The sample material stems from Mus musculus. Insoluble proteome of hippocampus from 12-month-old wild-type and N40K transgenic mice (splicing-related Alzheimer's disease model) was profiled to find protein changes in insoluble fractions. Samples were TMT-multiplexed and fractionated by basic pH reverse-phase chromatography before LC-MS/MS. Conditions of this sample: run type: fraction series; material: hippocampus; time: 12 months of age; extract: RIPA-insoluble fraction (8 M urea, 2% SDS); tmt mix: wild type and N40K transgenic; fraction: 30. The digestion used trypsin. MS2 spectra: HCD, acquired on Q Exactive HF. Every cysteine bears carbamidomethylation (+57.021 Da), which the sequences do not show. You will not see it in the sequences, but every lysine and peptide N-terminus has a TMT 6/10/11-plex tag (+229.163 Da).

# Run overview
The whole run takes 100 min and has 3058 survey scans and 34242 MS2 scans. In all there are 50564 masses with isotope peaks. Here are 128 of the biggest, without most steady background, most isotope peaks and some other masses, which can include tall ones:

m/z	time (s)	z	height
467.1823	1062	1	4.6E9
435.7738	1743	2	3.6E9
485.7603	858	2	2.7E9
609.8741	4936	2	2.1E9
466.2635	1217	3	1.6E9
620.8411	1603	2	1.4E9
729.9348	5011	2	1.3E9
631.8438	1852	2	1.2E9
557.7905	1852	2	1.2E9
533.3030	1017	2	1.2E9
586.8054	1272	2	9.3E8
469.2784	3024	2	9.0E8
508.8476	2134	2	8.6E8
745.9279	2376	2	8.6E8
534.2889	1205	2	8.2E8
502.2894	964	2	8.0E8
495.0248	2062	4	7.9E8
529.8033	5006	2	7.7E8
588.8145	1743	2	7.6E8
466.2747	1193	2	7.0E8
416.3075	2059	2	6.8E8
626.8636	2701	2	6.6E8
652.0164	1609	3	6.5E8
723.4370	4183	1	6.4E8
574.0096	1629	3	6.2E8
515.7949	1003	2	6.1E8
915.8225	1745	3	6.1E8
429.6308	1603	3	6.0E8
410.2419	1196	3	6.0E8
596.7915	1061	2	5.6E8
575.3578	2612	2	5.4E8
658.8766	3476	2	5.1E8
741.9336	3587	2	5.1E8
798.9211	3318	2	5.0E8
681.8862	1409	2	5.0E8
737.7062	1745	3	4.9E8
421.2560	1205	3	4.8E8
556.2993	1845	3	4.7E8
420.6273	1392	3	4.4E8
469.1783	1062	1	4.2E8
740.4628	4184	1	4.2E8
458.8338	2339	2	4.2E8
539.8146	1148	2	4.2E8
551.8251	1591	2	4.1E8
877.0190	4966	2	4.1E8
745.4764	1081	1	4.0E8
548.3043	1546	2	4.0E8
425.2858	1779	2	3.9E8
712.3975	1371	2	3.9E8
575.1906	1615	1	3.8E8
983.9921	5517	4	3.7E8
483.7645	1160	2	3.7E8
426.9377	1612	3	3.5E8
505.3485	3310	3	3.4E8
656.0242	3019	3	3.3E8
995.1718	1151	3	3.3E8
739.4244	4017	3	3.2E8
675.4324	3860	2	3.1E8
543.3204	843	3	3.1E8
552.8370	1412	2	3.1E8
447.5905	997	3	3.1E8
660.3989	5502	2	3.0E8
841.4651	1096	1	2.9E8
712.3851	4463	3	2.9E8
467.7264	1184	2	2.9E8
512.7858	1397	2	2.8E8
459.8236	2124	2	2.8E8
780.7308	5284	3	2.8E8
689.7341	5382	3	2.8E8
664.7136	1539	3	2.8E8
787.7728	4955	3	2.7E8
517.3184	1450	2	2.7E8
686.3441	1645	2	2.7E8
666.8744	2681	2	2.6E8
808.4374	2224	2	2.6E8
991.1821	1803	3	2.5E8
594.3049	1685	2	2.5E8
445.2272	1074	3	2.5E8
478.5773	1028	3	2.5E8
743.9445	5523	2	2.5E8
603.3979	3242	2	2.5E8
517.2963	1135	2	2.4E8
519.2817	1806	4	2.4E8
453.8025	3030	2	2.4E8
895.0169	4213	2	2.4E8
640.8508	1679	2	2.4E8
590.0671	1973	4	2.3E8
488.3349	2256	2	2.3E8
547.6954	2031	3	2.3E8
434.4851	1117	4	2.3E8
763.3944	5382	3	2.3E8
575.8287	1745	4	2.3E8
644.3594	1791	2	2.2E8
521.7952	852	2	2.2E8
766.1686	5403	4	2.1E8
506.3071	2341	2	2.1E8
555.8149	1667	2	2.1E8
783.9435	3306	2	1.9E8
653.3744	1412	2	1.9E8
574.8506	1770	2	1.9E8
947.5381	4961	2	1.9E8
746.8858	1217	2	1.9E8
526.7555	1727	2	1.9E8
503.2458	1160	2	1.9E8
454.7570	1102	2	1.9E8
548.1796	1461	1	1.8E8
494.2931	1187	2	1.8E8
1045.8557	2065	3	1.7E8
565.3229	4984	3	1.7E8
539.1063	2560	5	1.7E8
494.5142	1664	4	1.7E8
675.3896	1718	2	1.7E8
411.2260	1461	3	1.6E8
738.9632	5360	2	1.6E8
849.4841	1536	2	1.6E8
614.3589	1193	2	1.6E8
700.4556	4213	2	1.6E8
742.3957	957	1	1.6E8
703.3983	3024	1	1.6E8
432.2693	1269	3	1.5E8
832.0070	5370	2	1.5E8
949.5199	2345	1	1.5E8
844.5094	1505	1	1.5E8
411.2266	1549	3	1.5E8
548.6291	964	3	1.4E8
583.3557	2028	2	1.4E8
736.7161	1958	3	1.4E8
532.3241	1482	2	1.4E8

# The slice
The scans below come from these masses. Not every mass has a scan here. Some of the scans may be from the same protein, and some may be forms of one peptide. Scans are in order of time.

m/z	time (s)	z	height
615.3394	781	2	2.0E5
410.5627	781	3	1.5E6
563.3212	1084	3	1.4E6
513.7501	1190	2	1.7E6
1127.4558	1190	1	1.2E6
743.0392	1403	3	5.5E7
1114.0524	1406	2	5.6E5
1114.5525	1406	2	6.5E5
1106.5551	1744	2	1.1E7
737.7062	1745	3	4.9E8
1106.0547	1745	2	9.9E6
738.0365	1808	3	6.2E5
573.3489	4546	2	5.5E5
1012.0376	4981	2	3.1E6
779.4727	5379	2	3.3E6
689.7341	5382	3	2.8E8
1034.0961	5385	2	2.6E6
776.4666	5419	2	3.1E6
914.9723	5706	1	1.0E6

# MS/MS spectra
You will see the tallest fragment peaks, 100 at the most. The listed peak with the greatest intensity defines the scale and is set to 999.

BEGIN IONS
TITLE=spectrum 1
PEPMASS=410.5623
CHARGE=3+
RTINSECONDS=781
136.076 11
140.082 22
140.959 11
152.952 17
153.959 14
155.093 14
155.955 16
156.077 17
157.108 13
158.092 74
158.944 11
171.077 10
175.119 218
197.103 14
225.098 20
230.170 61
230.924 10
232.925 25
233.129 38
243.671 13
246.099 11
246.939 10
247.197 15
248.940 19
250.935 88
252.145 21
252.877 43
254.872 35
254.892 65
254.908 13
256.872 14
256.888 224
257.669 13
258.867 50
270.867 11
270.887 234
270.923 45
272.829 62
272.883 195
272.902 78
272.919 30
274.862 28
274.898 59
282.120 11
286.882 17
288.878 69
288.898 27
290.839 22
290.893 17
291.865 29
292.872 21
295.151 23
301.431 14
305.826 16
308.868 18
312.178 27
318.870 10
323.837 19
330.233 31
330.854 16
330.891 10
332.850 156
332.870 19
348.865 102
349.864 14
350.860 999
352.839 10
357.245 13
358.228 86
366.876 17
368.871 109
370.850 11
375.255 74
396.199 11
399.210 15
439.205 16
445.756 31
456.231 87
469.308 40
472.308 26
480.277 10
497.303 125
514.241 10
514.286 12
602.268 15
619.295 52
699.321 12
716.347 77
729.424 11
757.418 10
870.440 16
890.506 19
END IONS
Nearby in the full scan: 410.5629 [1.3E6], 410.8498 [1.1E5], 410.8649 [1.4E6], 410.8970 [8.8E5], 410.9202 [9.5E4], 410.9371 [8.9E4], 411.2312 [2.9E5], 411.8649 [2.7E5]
Possible sequences:
- QRPYGSHR (prob. 0.99)
Protein: Desmoplakin (Dsp, E9Q557)
Assigned peaks: {"175.119": "y1", "312.178": "y2", "399.210": "y3", "456.231": "y4", "619.295": "y5", "716.347": "y6", "358.228": "b1", "257.669": "b2++", "157.108": "y1-H2O", "158.092": "y1-NH3", "295.151": "y2-NH3", "439.205": "y4-NH3", "602.268": "y5-NH3", "699.321": "y6-NH3", "497.303": "b2-NH3", "757.418": "b4-NH3", "330.233": "a1", "136.076": "immonium Y", "230.170": "tag ion"}

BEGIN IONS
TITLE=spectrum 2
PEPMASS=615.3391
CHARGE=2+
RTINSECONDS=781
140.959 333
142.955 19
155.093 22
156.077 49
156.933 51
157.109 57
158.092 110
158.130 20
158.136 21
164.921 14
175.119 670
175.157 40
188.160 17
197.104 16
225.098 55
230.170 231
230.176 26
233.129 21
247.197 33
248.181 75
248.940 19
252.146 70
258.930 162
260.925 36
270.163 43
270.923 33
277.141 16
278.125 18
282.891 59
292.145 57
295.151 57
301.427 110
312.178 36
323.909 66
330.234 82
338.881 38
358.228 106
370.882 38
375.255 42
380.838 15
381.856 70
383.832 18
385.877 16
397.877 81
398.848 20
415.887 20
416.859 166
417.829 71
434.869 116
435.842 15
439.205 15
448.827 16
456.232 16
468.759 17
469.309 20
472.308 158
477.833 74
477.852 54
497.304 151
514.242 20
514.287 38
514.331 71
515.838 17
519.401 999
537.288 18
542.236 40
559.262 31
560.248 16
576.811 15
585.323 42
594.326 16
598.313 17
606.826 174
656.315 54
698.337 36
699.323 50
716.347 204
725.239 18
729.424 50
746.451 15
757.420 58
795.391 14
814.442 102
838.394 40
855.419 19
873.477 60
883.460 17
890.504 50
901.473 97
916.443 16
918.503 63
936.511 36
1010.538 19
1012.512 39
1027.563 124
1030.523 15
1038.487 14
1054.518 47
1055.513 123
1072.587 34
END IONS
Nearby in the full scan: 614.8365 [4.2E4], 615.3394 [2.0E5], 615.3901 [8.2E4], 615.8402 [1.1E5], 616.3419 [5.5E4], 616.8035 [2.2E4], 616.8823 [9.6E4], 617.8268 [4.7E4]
Same neutral mass as scan 1, in a different charge state and at about the same time. Recurring here: scan 1's b1, y1, y2, y4 and y6.
Possible sequences:
- QRPYGSHR (prob. 0.95)
Protein: Desmoplakin (Dsp, E9Q557)
Assigned peaks: {"175.119": "y1", "312.178": "y2", "456.232": "y4", "716.347": "y6", "358.228": "b1", "514.331": "b2", "918.503": "b6", "157.109": "y1-H2O", "158.092": "y1-NH3", "295.151": "y2-NH3", "439.205": "y4-NH3", "698.337": "y6-H2O", "699.323": "y6-NH3", "855.419": "y7-NH3", "497.304": "b2-NH3", "757.420": "b4-NH3", "814.442": "b5-NH3", "901.473": "b6-NH3", "330.234": "a1", "890.504": "a6", "606.826": "p-NH3++", "542.236": "internal PYGSH", "230.170": "tag ion"}

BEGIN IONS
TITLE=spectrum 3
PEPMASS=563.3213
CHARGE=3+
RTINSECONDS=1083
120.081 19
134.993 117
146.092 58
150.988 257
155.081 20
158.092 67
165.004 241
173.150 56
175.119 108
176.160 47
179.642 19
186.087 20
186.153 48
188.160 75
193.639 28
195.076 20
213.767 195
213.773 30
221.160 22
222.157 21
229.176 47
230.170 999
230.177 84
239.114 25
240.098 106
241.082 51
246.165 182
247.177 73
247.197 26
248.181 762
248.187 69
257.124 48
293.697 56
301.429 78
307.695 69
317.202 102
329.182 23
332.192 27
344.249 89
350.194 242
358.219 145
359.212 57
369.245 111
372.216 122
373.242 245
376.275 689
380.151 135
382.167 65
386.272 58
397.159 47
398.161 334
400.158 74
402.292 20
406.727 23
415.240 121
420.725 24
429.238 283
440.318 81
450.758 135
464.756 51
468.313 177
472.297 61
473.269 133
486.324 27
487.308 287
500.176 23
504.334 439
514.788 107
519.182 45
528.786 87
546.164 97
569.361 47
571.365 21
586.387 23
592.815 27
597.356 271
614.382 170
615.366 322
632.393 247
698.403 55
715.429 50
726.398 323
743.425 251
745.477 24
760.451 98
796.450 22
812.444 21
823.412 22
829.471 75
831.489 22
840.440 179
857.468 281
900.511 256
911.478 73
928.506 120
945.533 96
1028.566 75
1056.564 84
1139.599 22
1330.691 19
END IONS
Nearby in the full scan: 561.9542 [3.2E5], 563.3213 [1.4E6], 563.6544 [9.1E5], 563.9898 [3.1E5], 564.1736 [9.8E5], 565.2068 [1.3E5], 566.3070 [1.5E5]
Possible sequences:
- RVEENAQQQK (prob. 0.99)
Protein: Desmoplakin (Dsp, E9Q557)
Assigned peaks: {"376.275": "y1", "504.334": "y2", "632.393": "y3", "760.451": "y4", "831.489": "y5", "945.533": "y6", "473.269": "y6++", "386.272": "b1", "193.639": "b1++", "614.382": "b3", "307.695": "b3++", "743.425": "b4", "372.216": "b4++", "857.468": "b5", "429.238": "b5++", "928.506": "b6", "464.756": "b6++", "1056.564": "b7", "528.786": "b7++", "592.815": "b8++", "486.324": "y2-H2O", "487.308": "y2-NH3", "615.366": "y3-NH3", "468.313": "b2-NH3", "597.356": "b3-NH3", "726.398": "b4-NH3", "840.440": "b5-NH3", "420.725": "b5-NH3++", "911.478": "b6-NH3", "586.387": "a3", "715.429": "a4", "829.471": "a5", "900.511": "a6", "1028.566": "a7", "158.092": "internal NA-CO", "186.087": "internal NA", "257.124": "internal QQ", "230.170": "tag ion"}

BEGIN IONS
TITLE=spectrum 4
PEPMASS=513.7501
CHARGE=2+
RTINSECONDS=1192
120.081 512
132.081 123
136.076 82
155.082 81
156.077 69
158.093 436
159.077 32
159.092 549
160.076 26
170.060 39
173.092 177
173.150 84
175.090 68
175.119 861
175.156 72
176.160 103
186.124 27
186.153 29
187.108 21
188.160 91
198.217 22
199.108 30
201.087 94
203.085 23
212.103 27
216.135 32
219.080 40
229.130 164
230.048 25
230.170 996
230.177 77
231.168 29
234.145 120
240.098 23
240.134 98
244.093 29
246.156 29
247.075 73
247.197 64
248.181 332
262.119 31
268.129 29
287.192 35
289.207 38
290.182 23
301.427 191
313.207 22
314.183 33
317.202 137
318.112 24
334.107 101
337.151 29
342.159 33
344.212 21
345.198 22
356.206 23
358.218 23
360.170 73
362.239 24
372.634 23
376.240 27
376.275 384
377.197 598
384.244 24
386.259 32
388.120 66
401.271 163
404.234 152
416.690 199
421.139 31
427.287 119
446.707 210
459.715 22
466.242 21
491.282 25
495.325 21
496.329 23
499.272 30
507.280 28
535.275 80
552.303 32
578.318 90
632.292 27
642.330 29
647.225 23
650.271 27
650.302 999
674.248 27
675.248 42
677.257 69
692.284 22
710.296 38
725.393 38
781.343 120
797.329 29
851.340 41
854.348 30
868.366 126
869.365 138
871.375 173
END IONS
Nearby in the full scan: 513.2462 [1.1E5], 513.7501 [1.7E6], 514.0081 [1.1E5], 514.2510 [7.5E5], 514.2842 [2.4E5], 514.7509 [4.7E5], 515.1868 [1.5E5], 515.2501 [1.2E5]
Possible sequences:
- SSMDMAR (prob. 0.98)
Protein: Ras/Rap GTPase-activating protein SynGAP (Syngap1, F6SEU4)
Assigned peaks: {"175.119": "y1", "246.156": "y2", "377.197": "y3", "710.296": "y6", "317.202": "b1", "404.234": "b2", "535.275": "b3", "650.302": "b4", "781.343": "b5", "158.093": "y1-NH3", "229.130": "y2-NH3", "360.170": "y3-NH3", "692.284": "y6-H2O", "632.292": "b4-H2O", "289.207": "a1", "376.240": "a2", "507.280": "a3", "318.112": "internal DMA", "334.107": "internal SMD", "230.170": "tag ion"}

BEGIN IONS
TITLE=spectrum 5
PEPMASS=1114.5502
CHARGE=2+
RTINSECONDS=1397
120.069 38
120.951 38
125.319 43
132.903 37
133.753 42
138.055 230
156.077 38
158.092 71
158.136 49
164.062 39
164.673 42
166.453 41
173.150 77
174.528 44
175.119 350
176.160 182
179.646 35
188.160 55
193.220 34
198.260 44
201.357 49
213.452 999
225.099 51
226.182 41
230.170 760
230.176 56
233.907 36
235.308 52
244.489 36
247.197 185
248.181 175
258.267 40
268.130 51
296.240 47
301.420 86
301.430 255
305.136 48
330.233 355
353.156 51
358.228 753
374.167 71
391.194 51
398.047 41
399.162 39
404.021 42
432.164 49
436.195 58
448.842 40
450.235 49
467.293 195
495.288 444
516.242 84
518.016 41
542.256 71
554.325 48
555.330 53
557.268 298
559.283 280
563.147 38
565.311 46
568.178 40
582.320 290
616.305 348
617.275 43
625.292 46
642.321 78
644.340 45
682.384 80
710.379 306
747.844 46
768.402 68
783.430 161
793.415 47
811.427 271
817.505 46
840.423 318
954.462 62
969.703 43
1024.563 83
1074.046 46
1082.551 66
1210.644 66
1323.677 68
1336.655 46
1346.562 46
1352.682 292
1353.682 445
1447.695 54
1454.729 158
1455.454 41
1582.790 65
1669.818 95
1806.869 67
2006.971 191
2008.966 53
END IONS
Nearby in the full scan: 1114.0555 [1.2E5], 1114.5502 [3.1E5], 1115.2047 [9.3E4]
Possible sequences:
- QHSQTPSTLNPTM[Oxidation]PASER isolated at M+1 (prob. 0.70)
- QHSQTPSTLNP[Oxidation]TMPASER isolated at M+1 (prob. 0.25)
Too few site-determining ions to place the modification firmly.
Protein: Ras/Rap GTPase-activating protein SynGAP (Syngap1, F6SEU4)
Assigned peaks for the leading candidate: {"175.119": "y1", "391.194": "y3", "559.283": "y5", "358.228": "b1", "495.288": "b2", "582.320": "b3", "710.379": "b4", "811.427": "b5", "1323.677": "b10", "158.092": "y1-NH3", "374.167": "y3-NH3", "542.256": "y5-NH3", "642.321": "y6-CH4SO", "840.423": "y8-CH4SO", "954.462": "y9-CH4SO", "557.268": "y10-H2O++", "1352.682": "y13-CH4SO", "793.415": "b5-H2O", "330.233": "a1", "467.293": "a2", "554.325": "a3", "682.384": "a4", "783.430": "a5", "353.156": "internal HSQ", "230.170": "tag ion", "555.330": "a3 13C", "1353.682": "y13-CH4SO 13C"}

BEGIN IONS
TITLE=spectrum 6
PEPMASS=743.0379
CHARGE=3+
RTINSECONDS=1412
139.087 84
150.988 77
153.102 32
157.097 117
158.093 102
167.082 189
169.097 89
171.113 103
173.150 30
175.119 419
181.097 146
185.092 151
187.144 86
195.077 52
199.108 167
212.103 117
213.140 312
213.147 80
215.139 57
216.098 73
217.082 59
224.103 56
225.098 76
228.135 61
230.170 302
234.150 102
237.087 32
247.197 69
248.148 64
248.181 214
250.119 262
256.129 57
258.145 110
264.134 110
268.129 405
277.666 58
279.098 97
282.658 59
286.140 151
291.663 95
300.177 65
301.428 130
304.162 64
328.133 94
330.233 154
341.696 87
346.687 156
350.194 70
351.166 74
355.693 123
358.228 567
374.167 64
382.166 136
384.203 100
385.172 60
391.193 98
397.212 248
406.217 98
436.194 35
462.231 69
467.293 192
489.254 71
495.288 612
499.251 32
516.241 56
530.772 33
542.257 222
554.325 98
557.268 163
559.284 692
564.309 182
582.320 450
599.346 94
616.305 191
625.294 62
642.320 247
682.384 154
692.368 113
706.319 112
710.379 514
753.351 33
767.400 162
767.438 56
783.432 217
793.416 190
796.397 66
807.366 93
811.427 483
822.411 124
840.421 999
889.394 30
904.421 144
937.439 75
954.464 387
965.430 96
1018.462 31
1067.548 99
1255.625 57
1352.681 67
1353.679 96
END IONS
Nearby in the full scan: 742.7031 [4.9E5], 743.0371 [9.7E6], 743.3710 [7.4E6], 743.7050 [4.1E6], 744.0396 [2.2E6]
Possible sequences:
- QHSQTPSTLNPTM[Oxidation]PASER (prob. 0.99)
Protein: Ras/Rap GTPase-activating protein SynGAP (Syngap1, F6SEU4)
Assigned peaks: {"175.119": "y1", "304.162": "y2", "391.193": "y3", "462.231": "y4", "559.284": "y5", "706.319": "y6", "807.366": "y7", "904.421": "y8", "1018.462": "y9", "358.228": "b1", "495.288": "b2", "248.148": "b2++", "582.320": "b3", "291.663": "b3++", "710.379": "b4", "355.693": "b4++", "811.427": "b5", "406.217": "b5++", "158.093": "y1-NH3", "374.167": "y3-NH3", "542.257": "y5-NH3", "642.320": "y6-CH4SO", "840.421": "y8-CH4SO", "954.464": "y9-CH4SO", "1067.548": "y10-CH4SO", "557.268": "y10-H2O++", "1255.625": "y12-CH4SO", "1352.681": "y13-CH4SO", "564.309": "b3-H2O", "282.658": "b3-H2O++", "692.368": "b4-H2O", "346.687": "b4-H2O++", "793.416": "b5-H2O", "397.212": "b5-H2O++", "489.254": "b7-H2O++", "330.233": "a1", "467.293": "a2", "554.325": "a3", "682.384": "a4", "783.432": "a5", "157.097": "internal PS-CO", "167.082": "internal PS-H2O", "169.097": "internal PA", "171.113": "internal TP-CO", "181.097": "internal TP-H2O", "185.092": "internal PS", "187.144": "internal TL-CO", "199.108": "internal TP", "212.103": "internal NP", "215.139": "internal TL", "216.098": "internal SQ", "217.082": "internal SE", "225.098": "internal HS", "228.135": "internal LN", "256.129": "internal PAS", "268.129": "internal TPS-H2O", "286.140": "internal TPS", "385.172": "internal PASE", "230.170": "tag ion", "1353.679": "y13-CH4SO 13C"}

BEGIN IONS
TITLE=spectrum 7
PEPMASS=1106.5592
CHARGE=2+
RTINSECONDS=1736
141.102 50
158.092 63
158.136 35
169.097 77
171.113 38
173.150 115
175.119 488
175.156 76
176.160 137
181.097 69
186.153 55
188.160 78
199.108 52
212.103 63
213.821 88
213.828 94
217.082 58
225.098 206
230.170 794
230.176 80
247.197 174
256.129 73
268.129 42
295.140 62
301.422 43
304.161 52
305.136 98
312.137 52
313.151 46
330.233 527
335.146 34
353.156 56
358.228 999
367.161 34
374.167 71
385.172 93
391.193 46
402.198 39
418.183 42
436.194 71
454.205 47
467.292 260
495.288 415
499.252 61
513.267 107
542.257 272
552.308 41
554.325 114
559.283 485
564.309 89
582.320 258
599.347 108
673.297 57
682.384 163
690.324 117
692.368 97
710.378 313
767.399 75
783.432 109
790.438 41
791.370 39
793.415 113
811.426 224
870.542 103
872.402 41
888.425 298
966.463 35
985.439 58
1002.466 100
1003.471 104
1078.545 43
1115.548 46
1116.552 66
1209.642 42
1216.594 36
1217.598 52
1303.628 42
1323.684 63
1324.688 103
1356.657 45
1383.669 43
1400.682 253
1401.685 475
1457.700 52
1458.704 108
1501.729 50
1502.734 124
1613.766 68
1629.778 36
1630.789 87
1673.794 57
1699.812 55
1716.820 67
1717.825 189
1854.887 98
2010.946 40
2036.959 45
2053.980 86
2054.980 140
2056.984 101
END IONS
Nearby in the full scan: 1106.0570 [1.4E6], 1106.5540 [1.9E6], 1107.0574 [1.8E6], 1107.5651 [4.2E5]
Possible sequences:
- QHSQTPSTLNPTMPASER isolated at M+1 (prob. 0.99)
Protein: Ras/Rap GTPase-activating protein SynGAP (Syngap1, F6SEU4)
Assigned peaks: {"175.119": "y1", "304.161": "y2", "391.193": "y3", "559.283": "y5", "690.324": "y6", "791.370": "y7", "888.425": "y8", "1002.466": "y9", "1115.548": "y10", "1216.594": "y11", "1303.628": "y12", "1400.682": "y13", "1501.729": "y14", "1629.778": "y15", "1716.820": "y16", "358.228": "b1", "495.288": "b2", "582.320": "b3", "710.378": "b4", "811.426": "b5", "1209.642": "b9", "1323.684": "b10", "158.092": "y1-NH3", "374.167": "y3-NH3", "542.257": "y5-NH3", "673.297": "y6-NH3", "985.439": "y9-NH3", "564.309": "b3-H2O", "692.368": "b4-H2O", "793.415": "b5-H2O", "1078.545": "b8-H2O", "330.233": "a1", "467.292": "a2", "554.325": "a3", "682.384": "a4", "783.432": "a5", "141.102": "internal PA-CO", "169.097": "internal PA", "171.113": "internal TP-CO", "181.097": "internal TP-H2O", "199.108": "internal TP", "212.103": "internal NP", "217.082": "internal SE", "225.098": "internal HS", "256.129": "internal PAS", "295.140": "internal NPT-H2O", "313.151": "internal NPT", "335.146": "internal HSQ-H2O", "353.156": "internal HSQ", "385.172": "internal PASE", "454.205": "internal HSQT", "513.267": "internal PSTLN", "230.170": "tag ion", "1003.471": "y9 13C", "1116.552": "y10 13C", "1217.598": "y11 13C", "1324.688": "b10 13C", "1401.685": "y13 13C", "1502.734": "y14 13C", "1630.789": "y15 13C", "1717.825": "y16 13C"}

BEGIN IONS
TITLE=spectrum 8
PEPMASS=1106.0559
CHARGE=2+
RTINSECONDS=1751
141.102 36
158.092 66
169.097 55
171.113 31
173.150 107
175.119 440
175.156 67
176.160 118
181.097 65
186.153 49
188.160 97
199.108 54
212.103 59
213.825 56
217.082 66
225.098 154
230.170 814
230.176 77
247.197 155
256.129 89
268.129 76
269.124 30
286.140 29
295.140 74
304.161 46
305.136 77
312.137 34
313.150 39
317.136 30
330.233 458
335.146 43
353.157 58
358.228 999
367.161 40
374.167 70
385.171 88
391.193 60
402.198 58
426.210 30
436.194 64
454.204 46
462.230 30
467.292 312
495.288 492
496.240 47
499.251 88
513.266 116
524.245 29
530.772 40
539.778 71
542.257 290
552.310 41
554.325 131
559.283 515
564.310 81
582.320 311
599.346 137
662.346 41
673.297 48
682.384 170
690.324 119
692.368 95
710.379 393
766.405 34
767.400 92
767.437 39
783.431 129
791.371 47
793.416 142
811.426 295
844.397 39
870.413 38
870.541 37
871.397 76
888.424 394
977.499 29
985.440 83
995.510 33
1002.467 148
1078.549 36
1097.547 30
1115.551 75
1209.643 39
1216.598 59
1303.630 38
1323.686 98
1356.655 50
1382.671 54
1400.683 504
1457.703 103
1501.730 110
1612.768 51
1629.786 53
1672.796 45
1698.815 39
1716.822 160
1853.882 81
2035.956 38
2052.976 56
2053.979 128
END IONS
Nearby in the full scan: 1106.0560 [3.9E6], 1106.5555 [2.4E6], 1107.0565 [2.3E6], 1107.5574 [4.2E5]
Relative to scan 6, this peptide measures about 15.99 Da lighter. Recurring here: that scan's b3, b4, b5, y1, y2, y3, y4 and y5. Moved by the same mass: that scan's y6 to 690.324, y7 to 791.371, y8 to 888.424, y9 to 1002.467.
Possible sequences:
- QHSQTPSTLNPTMPASER (prob. 0.99)
Protein: Ras/Rap GTPase-activating protein SynGAP (Syngap1, F6SEU4)
Assigned peaks: {"175.119": "y1", "304.161": "y2", "391.193": "y3", "462.230": "y4", "559.283": "y5", "690.324": "y6", "791.371": "y7", "888.424": "y8", "1002.467": "y9", "1115.551": "y10", "1216.598": "y11", "1303.630": "y12", "1400.683": "y13", "1501.730": "y14", "1629.786": "y15", "1716.822": "y16", "1853.882": "y17", "358.228": "b1", "495.288": "b2", "582.320": "b3", "710.379": "b4", "811.426": "b5", "995.510": "b7", "1209.643": "b9", "1323.686": "b10", "662.346": "b10++", "158.092": "y1-NH3", "374.167": "y3-NH3", "542.257": "y5-NH3", "673.297": "y6-NH3", "870.413": "y8-H2O", "871.397": "y8-NH3", "985.440": "y9-NH3", "1382.671": "y13-H2O", "1612.768": "y15-NH3", "1698.815": "y16-H2O", "564.310": "b3-H2O", "692.368": "b4-H2O", "793.416": "b5-H2O", "977.499": "b7-H2O", "1078.549": "b8-H2O", "330.233": "a1", "467.292": "a2", "554.325": "a3", "682.384": "a4", "783.431": "a5", "1097.547": "p-NH3++", "141.102": "internal PA-CO", "169.097": "internal PA", "171.113": "internal TP-CO", "181.097": "internal TP-H2O", "199.108": "internal TP", "212.103": "internal NP", "217.082": "internal SE", "225.098": "internal HS", "256.129": "internal PAS", "268.129": "internal TPS-H2O", "286.140": "internal TPS", "295.140": "internal NPT-H2O", "313.150": "internal NPT", "335.146": "internal HSQ-H2O", "353.157": "internal HSQ", "385.171": "internal PASE", "454.204": "internal HSQT", "513.266": "internal PSTLN", "230.170": "tag ion"}

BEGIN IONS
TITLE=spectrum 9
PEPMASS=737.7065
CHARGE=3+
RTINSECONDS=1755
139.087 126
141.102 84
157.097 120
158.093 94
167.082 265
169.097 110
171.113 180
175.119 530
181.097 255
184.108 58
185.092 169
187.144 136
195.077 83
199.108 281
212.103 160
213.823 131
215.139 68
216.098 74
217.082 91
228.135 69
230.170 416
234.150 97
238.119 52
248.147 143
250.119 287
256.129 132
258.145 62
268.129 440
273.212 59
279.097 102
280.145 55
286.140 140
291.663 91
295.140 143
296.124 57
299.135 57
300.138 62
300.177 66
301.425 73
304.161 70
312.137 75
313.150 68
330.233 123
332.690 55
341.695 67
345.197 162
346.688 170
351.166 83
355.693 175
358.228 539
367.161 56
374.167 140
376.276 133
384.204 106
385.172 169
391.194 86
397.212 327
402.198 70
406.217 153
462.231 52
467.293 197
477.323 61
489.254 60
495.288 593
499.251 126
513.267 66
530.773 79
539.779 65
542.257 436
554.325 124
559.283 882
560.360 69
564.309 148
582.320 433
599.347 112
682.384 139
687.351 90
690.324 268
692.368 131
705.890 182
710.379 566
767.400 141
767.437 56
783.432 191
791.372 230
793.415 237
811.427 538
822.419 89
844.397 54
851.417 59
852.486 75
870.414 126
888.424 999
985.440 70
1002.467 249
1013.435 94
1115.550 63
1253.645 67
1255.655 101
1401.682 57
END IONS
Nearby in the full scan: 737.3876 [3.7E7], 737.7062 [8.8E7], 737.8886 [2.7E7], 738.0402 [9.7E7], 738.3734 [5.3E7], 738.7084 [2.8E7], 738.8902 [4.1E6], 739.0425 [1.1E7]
The same neutral mass as scan 8, at another charge and at about the same time. Recurring here: that scan's y3, y4, y5, y6, y7, y8, y9 and y10.
Possible sequences:
- QHSQTPSTLNPTMPASER (prob. 0.99)
Protein: Ras/Rap GTPase-activating protein SynGAP (Syngap1, F6SEU4)
Assigned peaks: {"175.119": "y1", "304.161": "y2", "391.194": "y3", "462.231": "y4", "559.283": "y5", "280.145": "y5++", "690.324": "y6", "791.372": "y7", "888.424": "y8", "1002.467": "y9", "1115.550": "y10", "358.228": "b1", "495.288": "b2", "248.147": "b2++", "582.320": "b3", "291.663": "b3++", "710.379": "b4", "355.693": "b4++", "811.427": "b5", "406.217": "b5++", "158.093": "y1-NH3", "374.167": "y3-NH3", "542.257": "y5-NH3", "870.414": "y8-H2O", "985.440": "y9-NH3", "564.309": "b3-H2O", "692.368": "b4-H2O", "346.688": "b4-H2O++", "793.415": "b5-H2O", "397.212": "b5-H2O++", "489.254": "b7-H2O++", "539.779": "b8-H2O++", "330.233": "a1", "467.293": "a2", "554.325": "a3", "682.384": "a4", "783.432": "a5", "141.102": "internal PA-CO", "157.097": "internal PS-CO", "167.082": "internal PS-H2O", "169.097": "internal PA", "171.113": "internal TP-CO", "181.097": "internal TP-H2O", "184.108": "internal NP-CO", "185.092": "internal PS", "187.144": "internal TL-CO", "199.108": "internal TP", "212.103": "internal NP", "215.139": "internal TL", "216.098": "internal SQ", "217.082": "internal SE", "228.135": "internal LN", "238.119": "internal PAS-H2O", "256.129": "internal PAS", "268.129": "internal TPS-H2O", "286.140": "internal TPS", "295.140": "internal NPT-H2O", "300.138": "internal MPA", "313.150": "internal NPT", "385.172": "internal PASE", "513.267": "internal PSTLN", "230.170": "tag ion"}

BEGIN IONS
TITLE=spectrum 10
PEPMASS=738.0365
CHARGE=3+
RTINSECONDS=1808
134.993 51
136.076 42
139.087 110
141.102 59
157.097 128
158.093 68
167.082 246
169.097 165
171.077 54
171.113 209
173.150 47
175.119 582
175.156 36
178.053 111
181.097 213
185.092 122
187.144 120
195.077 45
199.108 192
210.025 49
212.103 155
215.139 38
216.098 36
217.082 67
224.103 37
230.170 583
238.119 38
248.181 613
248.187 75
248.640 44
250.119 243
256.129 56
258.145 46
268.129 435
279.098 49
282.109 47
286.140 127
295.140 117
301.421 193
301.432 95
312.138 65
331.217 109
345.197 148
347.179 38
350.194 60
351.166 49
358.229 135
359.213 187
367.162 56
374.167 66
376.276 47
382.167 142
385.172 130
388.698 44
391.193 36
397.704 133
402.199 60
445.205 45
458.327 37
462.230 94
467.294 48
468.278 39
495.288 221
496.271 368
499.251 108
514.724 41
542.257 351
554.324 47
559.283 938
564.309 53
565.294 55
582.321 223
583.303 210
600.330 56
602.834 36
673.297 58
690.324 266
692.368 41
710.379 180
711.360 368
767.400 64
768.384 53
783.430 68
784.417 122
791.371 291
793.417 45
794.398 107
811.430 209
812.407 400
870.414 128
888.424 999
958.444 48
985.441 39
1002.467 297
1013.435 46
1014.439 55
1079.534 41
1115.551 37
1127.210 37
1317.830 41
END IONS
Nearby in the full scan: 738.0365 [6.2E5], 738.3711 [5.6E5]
Possible sequences:
- QHSQTPSTLNPTMPASER isolated at M+1 (prob. 0.80)
Protein: Ras/Rap GTPase-activating protein SynGAP (Syngap1, F6SEU4), if the peptide is right
Assigned peaks: {"175.119": "y1", "391.193": "y3", "462.230": "y4", "559.283": "y5", "690.324": "y6", "791.371": "y7", "888.424": "y8", "1002.467": "y9", "1115.551": "y10", "358.229": "b1", "495.288": "b2", "582.321": "b3", "710.379": "b4", "811.430": "b5", "158.093": "y1-NH3", "374.167": "y3-NH3", "445.205": "y4-NH3", "542.257": "y5-NH3", "673.297": "y6-NH3", "870.414": "y8-H2O", "985.441": "y9-NH3", "564.309": "b3-H2O", "565.294": "b3-NH3", "692.368": "b4-H2O", "347.179": "b4-NH3++", "793.417": "b5-H2O", "794.398": "b5-NH3", "397.704": "b5-NH3++", "1079.534": "b8-NH3", "467.294": "a2", "554.324": "a3", "783.430": "a5", "141.102": "internal PA-CO", "157.097": "internal PS-CO", "167.082": "internal PS-H2O", "169.097": "internal PA", "171.113": "internal TP-CO", "181.097": "internal TP-H2O", "185.092": "internal PS", "187.144": "internal TL-CO", "199.108": "internal TP", "212.103": "internal NP", "215.139": "internal TL", "216.098": "internal SQ", "217.082": "internal SE", "238.119": "internal PAS-H2O", "256.129": "internal PAS", "268.129": "internal TPS-H2O", "286.140": "internal TPS", "385.172": "internal PASE", "230.170": "tag ion"}

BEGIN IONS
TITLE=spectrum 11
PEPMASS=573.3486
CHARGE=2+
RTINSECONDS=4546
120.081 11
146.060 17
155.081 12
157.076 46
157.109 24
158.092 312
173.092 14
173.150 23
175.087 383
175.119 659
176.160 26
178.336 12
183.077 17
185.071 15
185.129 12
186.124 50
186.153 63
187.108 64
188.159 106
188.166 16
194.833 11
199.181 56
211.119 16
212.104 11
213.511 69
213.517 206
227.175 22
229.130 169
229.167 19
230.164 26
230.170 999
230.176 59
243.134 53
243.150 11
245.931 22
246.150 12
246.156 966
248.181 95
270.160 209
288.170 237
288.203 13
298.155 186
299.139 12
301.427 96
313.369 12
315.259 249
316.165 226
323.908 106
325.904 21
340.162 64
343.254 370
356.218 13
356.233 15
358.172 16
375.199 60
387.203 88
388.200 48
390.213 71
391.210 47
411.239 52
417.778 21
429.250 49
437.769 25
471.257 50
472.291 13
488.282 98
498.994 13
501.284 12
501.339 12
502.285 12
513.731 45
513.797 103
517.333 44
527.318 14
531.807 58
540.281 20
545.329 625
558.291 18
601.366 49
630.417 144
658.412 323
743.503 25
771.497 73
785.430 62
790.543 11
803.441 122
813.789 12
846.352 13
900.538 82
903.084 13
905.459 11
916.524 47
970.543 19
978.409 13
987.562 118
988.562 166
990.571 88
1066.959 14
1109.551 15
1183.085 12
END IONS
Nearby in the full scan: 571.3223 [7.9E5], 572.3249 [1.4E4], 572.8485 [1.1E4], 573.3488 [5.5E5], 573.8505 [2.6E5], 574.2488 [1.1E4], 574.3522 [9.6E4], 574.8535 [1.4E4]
Possible sequences:
- LW[Oxidation]IIEAR (prob. 0.90)
Protein: Ras/Rap GTPase-activating protein SynGAP (Syngap1, F6SEU4)
Assigned peaks: {"175.119": "y1", "246.156": "y2", "375.199": "y3", "488.282": "y4", "601.366": "y5", "803.441": "y6", "343.254": "b1", "545.329": "b2", "658.412": "b3", "771.497": "b4", "900.538": "b5", "157.109": "y1-H2O", "158.092": "y1-NH3", "229.130": "y2-NH3", "358.172": "y3-NH3", "471.257": "y4-NH3", "785.430": "y6-H2O", "527.318": "b2-H2O", "315.259": "a1", "517.333": "a2", "630.417": "a3", "743.503": "a4", "199.181": "internal II-CO", "227.175": "internal II", "243.134": "internal IE", "288.170": "internal W[Oxidation]I-CO", "316.165": "internal W[Oxidation]I", "356.218": "internal IIE", "429.250": "internal W[Oxidation]II", "558.291": "internal W[Oxidation]IIE", "230.170": "tag ion"}

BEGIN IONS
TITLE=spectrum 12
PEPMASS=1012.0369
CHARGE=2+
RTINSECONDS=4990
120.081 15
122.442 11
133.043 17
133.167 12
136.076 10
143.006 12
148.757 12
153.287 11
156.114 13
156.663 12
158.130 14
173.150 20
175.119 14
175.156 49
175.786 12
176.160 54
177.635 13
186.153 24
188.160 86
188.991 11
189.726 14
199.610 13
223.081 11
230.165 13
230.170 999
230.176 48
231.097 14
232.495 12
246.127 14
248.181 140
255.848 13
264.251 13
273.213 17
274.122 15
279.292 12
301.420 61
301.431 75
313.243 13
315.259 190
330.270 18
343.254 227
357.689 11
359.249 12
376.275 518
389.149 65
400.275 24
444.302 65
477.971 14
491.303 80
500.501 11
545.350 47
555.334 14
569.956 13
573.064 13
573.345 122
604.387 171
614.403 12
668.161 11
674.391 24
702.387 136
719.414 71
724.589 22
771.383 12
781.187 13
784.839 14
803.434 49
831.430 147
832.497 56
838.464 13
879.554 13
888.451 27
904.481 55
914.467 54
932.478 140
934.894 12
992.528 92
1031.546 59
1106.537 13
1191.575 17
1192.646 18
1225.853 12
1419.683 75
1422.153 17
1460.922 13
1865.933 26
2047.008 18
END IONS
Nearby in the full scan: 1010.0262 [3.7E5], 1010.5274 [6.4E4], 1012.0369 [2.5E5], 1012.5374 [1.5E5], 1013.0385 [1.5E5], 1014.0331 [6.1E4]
Possible sequences:
- LTEEETVCLDLDK (prob. 0.99)
Protein: Desmoplakin (Dsp, E9Q557)
Assigned peaks: {"376.275": "y1", "491.303": "y2", "604.387": "y3", "719.414": "y4", "832.497": "y5", "992.528": "y6", "1192.646": "y8", "343.254": "b1", "444.302": "b2", "573.345": "b3", "702.387": "b4", "831.430": "b5", "932.478": "b6", "1031.546": "b7", "1191.575": "b8", "1419.683": "b10", "359.249": "y1-NH3", "555.334": "b3-H2O", "914.467": "b6-H2O", "315.259": "a1", "545.350": "a3", "674.391": "a4", "803.434": "a5", "904.481": "a6", "231.097": "internal TE", "246.127": "internal CL-CO", "274.122": "internal CL", "389.149": "internal CLD", "133.043": "immonium C(cam)", "230.170": "tag ion"}

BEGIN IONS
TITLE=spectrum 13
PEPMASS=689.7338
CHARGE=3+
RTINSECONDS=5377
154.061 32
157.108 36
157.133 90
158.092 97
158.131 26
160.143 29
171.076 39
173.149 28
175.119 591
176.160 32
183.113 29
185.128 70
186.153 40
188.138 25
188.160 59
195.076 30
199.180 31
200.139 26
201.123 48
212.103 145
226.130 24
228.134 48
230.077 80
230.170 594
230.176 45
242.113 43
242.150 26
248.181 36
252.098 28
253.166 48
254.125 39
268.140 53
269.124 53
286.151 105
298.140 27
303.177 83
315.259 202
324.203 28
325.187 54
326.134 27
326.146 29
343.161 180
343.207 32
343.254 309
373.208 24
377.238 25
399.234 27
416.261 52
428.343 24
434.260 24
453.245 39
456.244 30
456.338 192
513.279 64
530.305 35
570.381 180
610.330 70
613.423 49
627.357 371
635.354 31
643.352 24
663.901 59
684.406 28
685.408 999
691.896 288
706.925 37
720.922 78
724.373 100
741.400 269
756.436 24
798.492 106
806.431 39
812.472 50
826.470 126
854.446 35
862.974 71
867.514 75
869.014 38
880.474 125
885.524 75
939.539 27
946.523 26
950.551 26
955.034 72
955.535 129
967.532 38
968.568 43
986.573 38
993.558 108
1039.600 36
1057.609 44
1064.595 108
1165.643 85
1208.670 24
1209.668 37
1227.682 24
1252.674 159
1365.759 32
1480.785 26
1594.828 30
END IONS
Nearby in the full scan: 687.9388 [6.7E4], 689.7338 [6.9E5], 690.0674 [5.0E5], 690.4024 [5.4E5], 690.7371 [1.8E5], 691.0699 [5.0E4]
Possible sequences:
- LLNDISTALRNPNIQR (prob. 0.99)
Protein: Ras/Rap GTPase-activating protein SynGAP (Syngap1, F6SEU4)
Assigned peaks: {"175.119": "y1", "303.177": "y2", "416.261": "y3", "530.305": "y4", "627.357": "y5", "741.400": "y6", "635.354": "y11++", "691.896": "y12++", "806.431": "y14++", "862.974": "y15++", "343.254": "b1", "456.338": "b2", "570.381": "b3", "685.408": "b4", "798.492": "b5", "885.524": "b6", "986.573": "b7", "1057.609": "b8", "663.901": "b10++", "720.922": "b11++", "826.470": "b13++", "157.108": "y1-H2O", "158.092": "y1-NH3", "286.151": "y2-NH3", "399.234": "y3-NH3", "513.279": "y4-NH3", "610.330": "y5-NH3", "724.373": "y6-NH3", "880.474": "y7-NH3", "993.558": "y8-NH3", "1064.595": "y9-NH3", "1165.643": "y10-NH3", "1252.674": "y11-NH3", "1365.759": "y12-NH3", "1480.785": "y13-NH3", "1594.828": "y14-NH3", "867.514": "b6-H2O", "968.568": "b7-H2O", "1039.600": "b8-H2O", "315.259": "a1", "428.343": "a2", "157.133": "internal AL-CO", "183.113": "internal IS-H2O", "185.128": "internal AL", "200.139": "internal LN-CO", "201.123": "internal IS", "212.103": "internal NP", "228.134": "internal LN", "230.077": "internal ND", "242.150": "internal IQ", "325.187": "internal PNI", "326.146": "internal NPN", "343.161": "internal LND", "373.208": "internal ISTA", "453.245": "internal PNIQ", "456.244": "internal LNDI", "230.170": "tag ion"}

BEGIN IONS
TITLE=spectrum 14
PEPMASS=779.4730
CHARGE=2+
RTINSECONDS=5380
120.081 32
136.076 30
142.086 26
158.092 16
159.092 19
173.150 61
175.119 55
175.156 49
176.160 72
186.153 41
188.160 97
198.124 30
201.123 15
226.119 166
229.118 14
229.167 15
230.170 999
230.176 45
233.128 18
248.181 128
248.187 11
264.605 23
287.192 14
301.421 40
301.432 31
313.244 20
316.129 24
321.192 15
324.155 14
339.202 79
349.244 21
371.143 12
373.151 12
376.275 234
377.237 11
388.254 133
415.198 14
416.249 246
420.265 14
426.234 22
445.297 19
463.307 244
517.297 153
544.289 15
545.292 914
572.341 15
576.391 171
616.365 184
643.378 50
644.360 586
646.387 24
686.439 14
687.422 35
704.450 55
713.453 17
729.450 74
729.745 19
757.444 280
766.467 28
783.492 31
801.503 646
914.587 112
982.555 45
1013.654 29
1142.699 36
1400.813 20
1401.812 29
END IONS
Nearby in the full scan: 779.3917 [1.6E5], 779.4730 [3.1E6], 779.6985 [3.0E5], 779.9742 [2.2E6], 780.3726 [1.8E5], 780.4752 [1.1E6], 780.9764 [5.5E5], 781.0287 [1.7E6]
Possible sequences:
- WEVLPQLSK (prob. 0.99)
Protein: Ras/Rap GTPase-activating protein SynGAP (Syngap1, F6SEU4)
Assigned peaks: {"376.275": "y1", "463.307": "y2", "576.391": "y3", "704.450": "y4", "801.503": "y5", "914.587": "y6", "1013.654": "y7", "1142.699": "y8", "416.249": "b1", "545.292": "b2", "644.360": "b3", "757.444": "b4", "982.555": "b6", "445.297": "y2-H2O", "686.439": "y4-H2O", "687.422": "y4-NH3", "783.492": "y5-H2O", "388.254": "a1", "517.297": "a2", "616.365": "a3", "729.450": "a4", "198.124": "internal PQ-CO", "201.123": "internal LS", "226.119": "internal PQ", "229.118": "internal EV", "339.202": "internal LPQ", "426.234": "internal PQLS", "159.092": "immonium W", "230.170": "tag ion"}

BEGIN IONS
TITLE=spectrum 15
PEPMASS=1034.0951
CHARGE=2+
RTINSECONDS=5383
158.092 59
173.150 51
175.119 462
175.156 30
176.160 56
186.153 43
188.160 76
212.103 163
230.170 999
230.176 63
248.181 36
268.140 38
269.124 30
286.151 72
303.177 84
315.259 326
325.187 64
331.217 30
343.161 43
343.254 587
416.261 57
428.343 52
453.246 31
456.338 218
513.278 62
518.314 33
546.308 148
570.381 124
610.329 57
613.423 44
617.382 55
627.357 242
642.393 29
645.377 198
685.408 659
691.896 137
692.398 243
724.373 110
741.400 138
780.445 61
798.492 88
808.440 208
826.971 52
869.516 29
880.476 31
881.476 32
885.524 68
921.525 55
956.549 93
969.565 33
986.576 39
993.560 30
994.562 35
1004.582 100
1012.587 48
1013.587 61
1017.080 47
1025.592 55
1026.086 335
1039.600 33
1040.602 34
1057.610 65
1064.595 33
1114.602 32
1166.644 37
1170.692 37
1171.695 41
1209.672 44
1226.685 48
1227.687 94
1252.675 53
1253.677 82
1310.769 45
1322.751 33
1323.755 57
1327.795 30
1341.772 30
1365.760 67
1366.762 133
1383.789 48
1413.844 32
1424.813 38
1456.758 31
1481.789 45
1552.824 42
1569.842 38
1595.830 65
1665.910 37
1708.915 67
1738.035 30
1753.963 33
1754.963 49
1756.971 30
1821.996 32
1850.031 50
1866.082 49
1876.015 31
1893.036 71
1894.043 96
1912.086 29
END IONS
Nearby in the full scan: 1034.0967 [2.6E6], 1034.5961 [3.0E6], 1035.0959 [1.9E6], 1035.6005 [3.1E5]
The same neutral mass as scan 13, in a different charge state and at about the same time. Recurring here: that scan's b7, b8, y1, y2, y3, y5, y6 and y12++.
Possible sequences:
- LLNDISTALRNPNIQR (prob. 0.99)
Protein: Ras/Rap GTPase-activating protein SynGAP (Syngap1, F6SEU4)
Assigned peaks: {"175.119": "y1", "303.177": "y2", "416.261": "y3", "627.357": "y5", "741.400": "y6", "691.896": "y12++", "343.254": "b1", "456.338": "b2", "570.381": "b3", "685.408": "b4", "798.492": "b5", "885.524": "b6", "986.576": "b7", "1057.610": "b8", "1170.692": "b9", "158.092": "y1-NH3", "286.151": "y2-NH3", "513.278": "y4-NH3", "610.329": "y5-NH3", "724.373": "y6-NH3", "880.476": "y7-NH3", "993.560": "y8-NH3", "1064.595": "y9-NH3", "1252.675": "y11-NH3", "1365.760": "y12-NH3", "1039.600": "b8-H2O", "315.259": "a1", "428.343": "a2", "1025.592": "p-NH3++", "212.103": "internal NP", "325.187": "internal PNI", "343.161": "internal LND", "453.246": "internal PNIQ", "230.170": "tag ion", "881.476": "y7-NH3 13C", "994.562": "y8-NH3 13C", "1040.602": "b8-H2O 13C", "1171.695": "b9 13C"}

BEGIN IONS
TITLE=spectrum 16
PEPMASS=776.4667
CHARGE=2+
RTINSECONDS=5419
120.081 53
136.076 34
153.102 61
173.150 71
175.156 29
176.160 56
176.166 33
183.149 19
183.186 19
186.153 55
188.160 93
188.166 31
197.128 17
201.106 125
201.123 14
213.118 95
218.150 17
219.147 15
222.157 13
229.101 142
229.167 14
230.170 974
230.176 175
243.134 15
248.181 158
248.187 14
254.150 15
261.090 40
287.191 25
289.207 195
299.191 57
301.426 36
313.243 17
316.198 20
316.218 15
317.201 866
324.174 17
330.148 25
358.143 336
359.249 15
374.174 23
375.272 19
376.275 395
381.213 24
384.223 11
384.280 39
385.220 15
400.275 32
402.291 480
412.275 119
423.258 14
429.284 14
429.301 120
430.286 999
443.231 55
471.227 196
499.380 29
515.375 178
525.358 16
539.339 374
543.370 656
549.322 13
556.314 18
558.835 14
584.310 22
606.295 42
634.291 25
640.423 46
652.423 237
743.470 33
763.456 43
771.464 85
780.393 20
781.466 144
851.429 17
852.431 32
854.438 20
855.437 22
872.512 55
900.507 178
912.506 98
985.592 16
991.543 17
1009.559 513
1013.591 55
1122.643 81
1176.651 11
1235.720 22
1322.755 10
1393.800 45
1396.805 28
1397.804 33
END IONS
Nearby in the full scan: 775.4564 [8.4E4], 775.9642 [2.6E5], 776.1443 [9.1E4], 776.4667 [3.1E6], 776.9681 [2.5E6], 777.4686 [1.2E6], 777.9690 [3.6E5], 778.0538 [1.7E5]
Possible sequences:
- SILPMELYK (prob. 0.99)
Protein: Ras/Rap GTPase-activating protein SynGAP (Syngap1, F6SEU4)
Assigned peaks: {"376.275": "y1", "539.339": "y2", "652.423": "y3", "781.466": "y4", "912.506": "y5", "1009.559": "y6", "1122.643": "y7", "1235.720": "y8", "317.201": "b1", "430.286": "b2", "543.370": "b3", "640.423": "b4", "771.464": "b5", "900.507": "b6", "1013.591": "b7", "1176.651": "b8", "359.249": "y1-NH3", "763.456": "y4-H2O", "991.543": "y6-H2O", "412.275": "b2-H2O", "525.358": "b3-H2O", "289.207": "a1", "402.291": "a2", "515.375": "a3", "743.470": "a5", "872.512": "a6", "985.592": "a7", "201.106": "internal PM-CO", "229.101": "internal PM", "243.134": "internal EL", "261.090": "internal ME", "358.143": "internal PME", "374.174": "internal MEL", "471.227": "internal LPME", "634.291": "internal PMELY", "136.076": "immonium Y", "230.170": "tag ion"}

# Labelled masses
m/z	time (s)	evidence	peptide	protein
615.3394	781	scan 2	QRPYGSHR	Dsp
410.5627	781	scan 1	QRPYGSHR	Dsp
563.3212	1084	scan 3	RVEENAQQQK	Dsp
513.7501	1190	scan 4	SSMDMAR	Syngap1
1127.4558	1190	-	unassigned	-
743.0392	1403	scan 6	QHSQTPSTLNPTM[Oxidation]PASER	Syngap1
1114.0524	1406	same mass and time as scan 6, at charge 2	QHSQTPSTLNPTM[Oxidation]PASER	Syngap1
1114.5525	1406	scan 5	QHSQTPSTLNPTM[Oxidation]PASER isolated at M+1 (site uncertain)	Syngap1
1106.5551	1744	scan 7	QHSQTPSTLNPTMPASER isolated at M+1	Syngap1
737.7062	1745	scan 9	QHSQTPSTLNPTMPASER	Syngap1
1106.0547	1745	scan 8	QHSQTPSTLNPTMPASER	Syngap1
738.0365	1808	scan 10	QHSQTPSTLNPTMPASER isolated at M+1 (uncertain)	Syngap1, if the peptide is right
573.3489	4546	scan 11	LW[Oxidation]IIEAR	Syngap1
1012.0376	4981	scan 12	LTEEETVCLDLDK	Dsp
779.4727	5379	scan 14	WEVLPQLSK	Syngap1
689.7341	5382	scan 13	LLNDISTALRNPNIQR	Syngap1
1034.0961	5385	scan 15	LLNDISTALRNPNIQR	Syngap1
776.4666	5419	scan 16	SILPMELYK	Syngap1
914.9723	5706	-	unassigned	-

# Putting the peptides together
- Scans 1, 2, 3 and 12: 3 peptides of Desmoplakin (Dsp, E9Q557). These scans cover residues 803-815, 1437-1446 and 1956-1963 of its 2883 residues.
- Scans 4, 5, 6, 7, 8, 9, 11, 13, 14, 15 and 16: 6 peptides of Ras/Rap GTPase-activating protein SynGAP (Syngap1, F6SEU4). These scans cover residues 266-272, 410-418, 697-705, 717-732, 779-785 and 1133-1150 of its 1340 residues. Scan 10 may belong here too.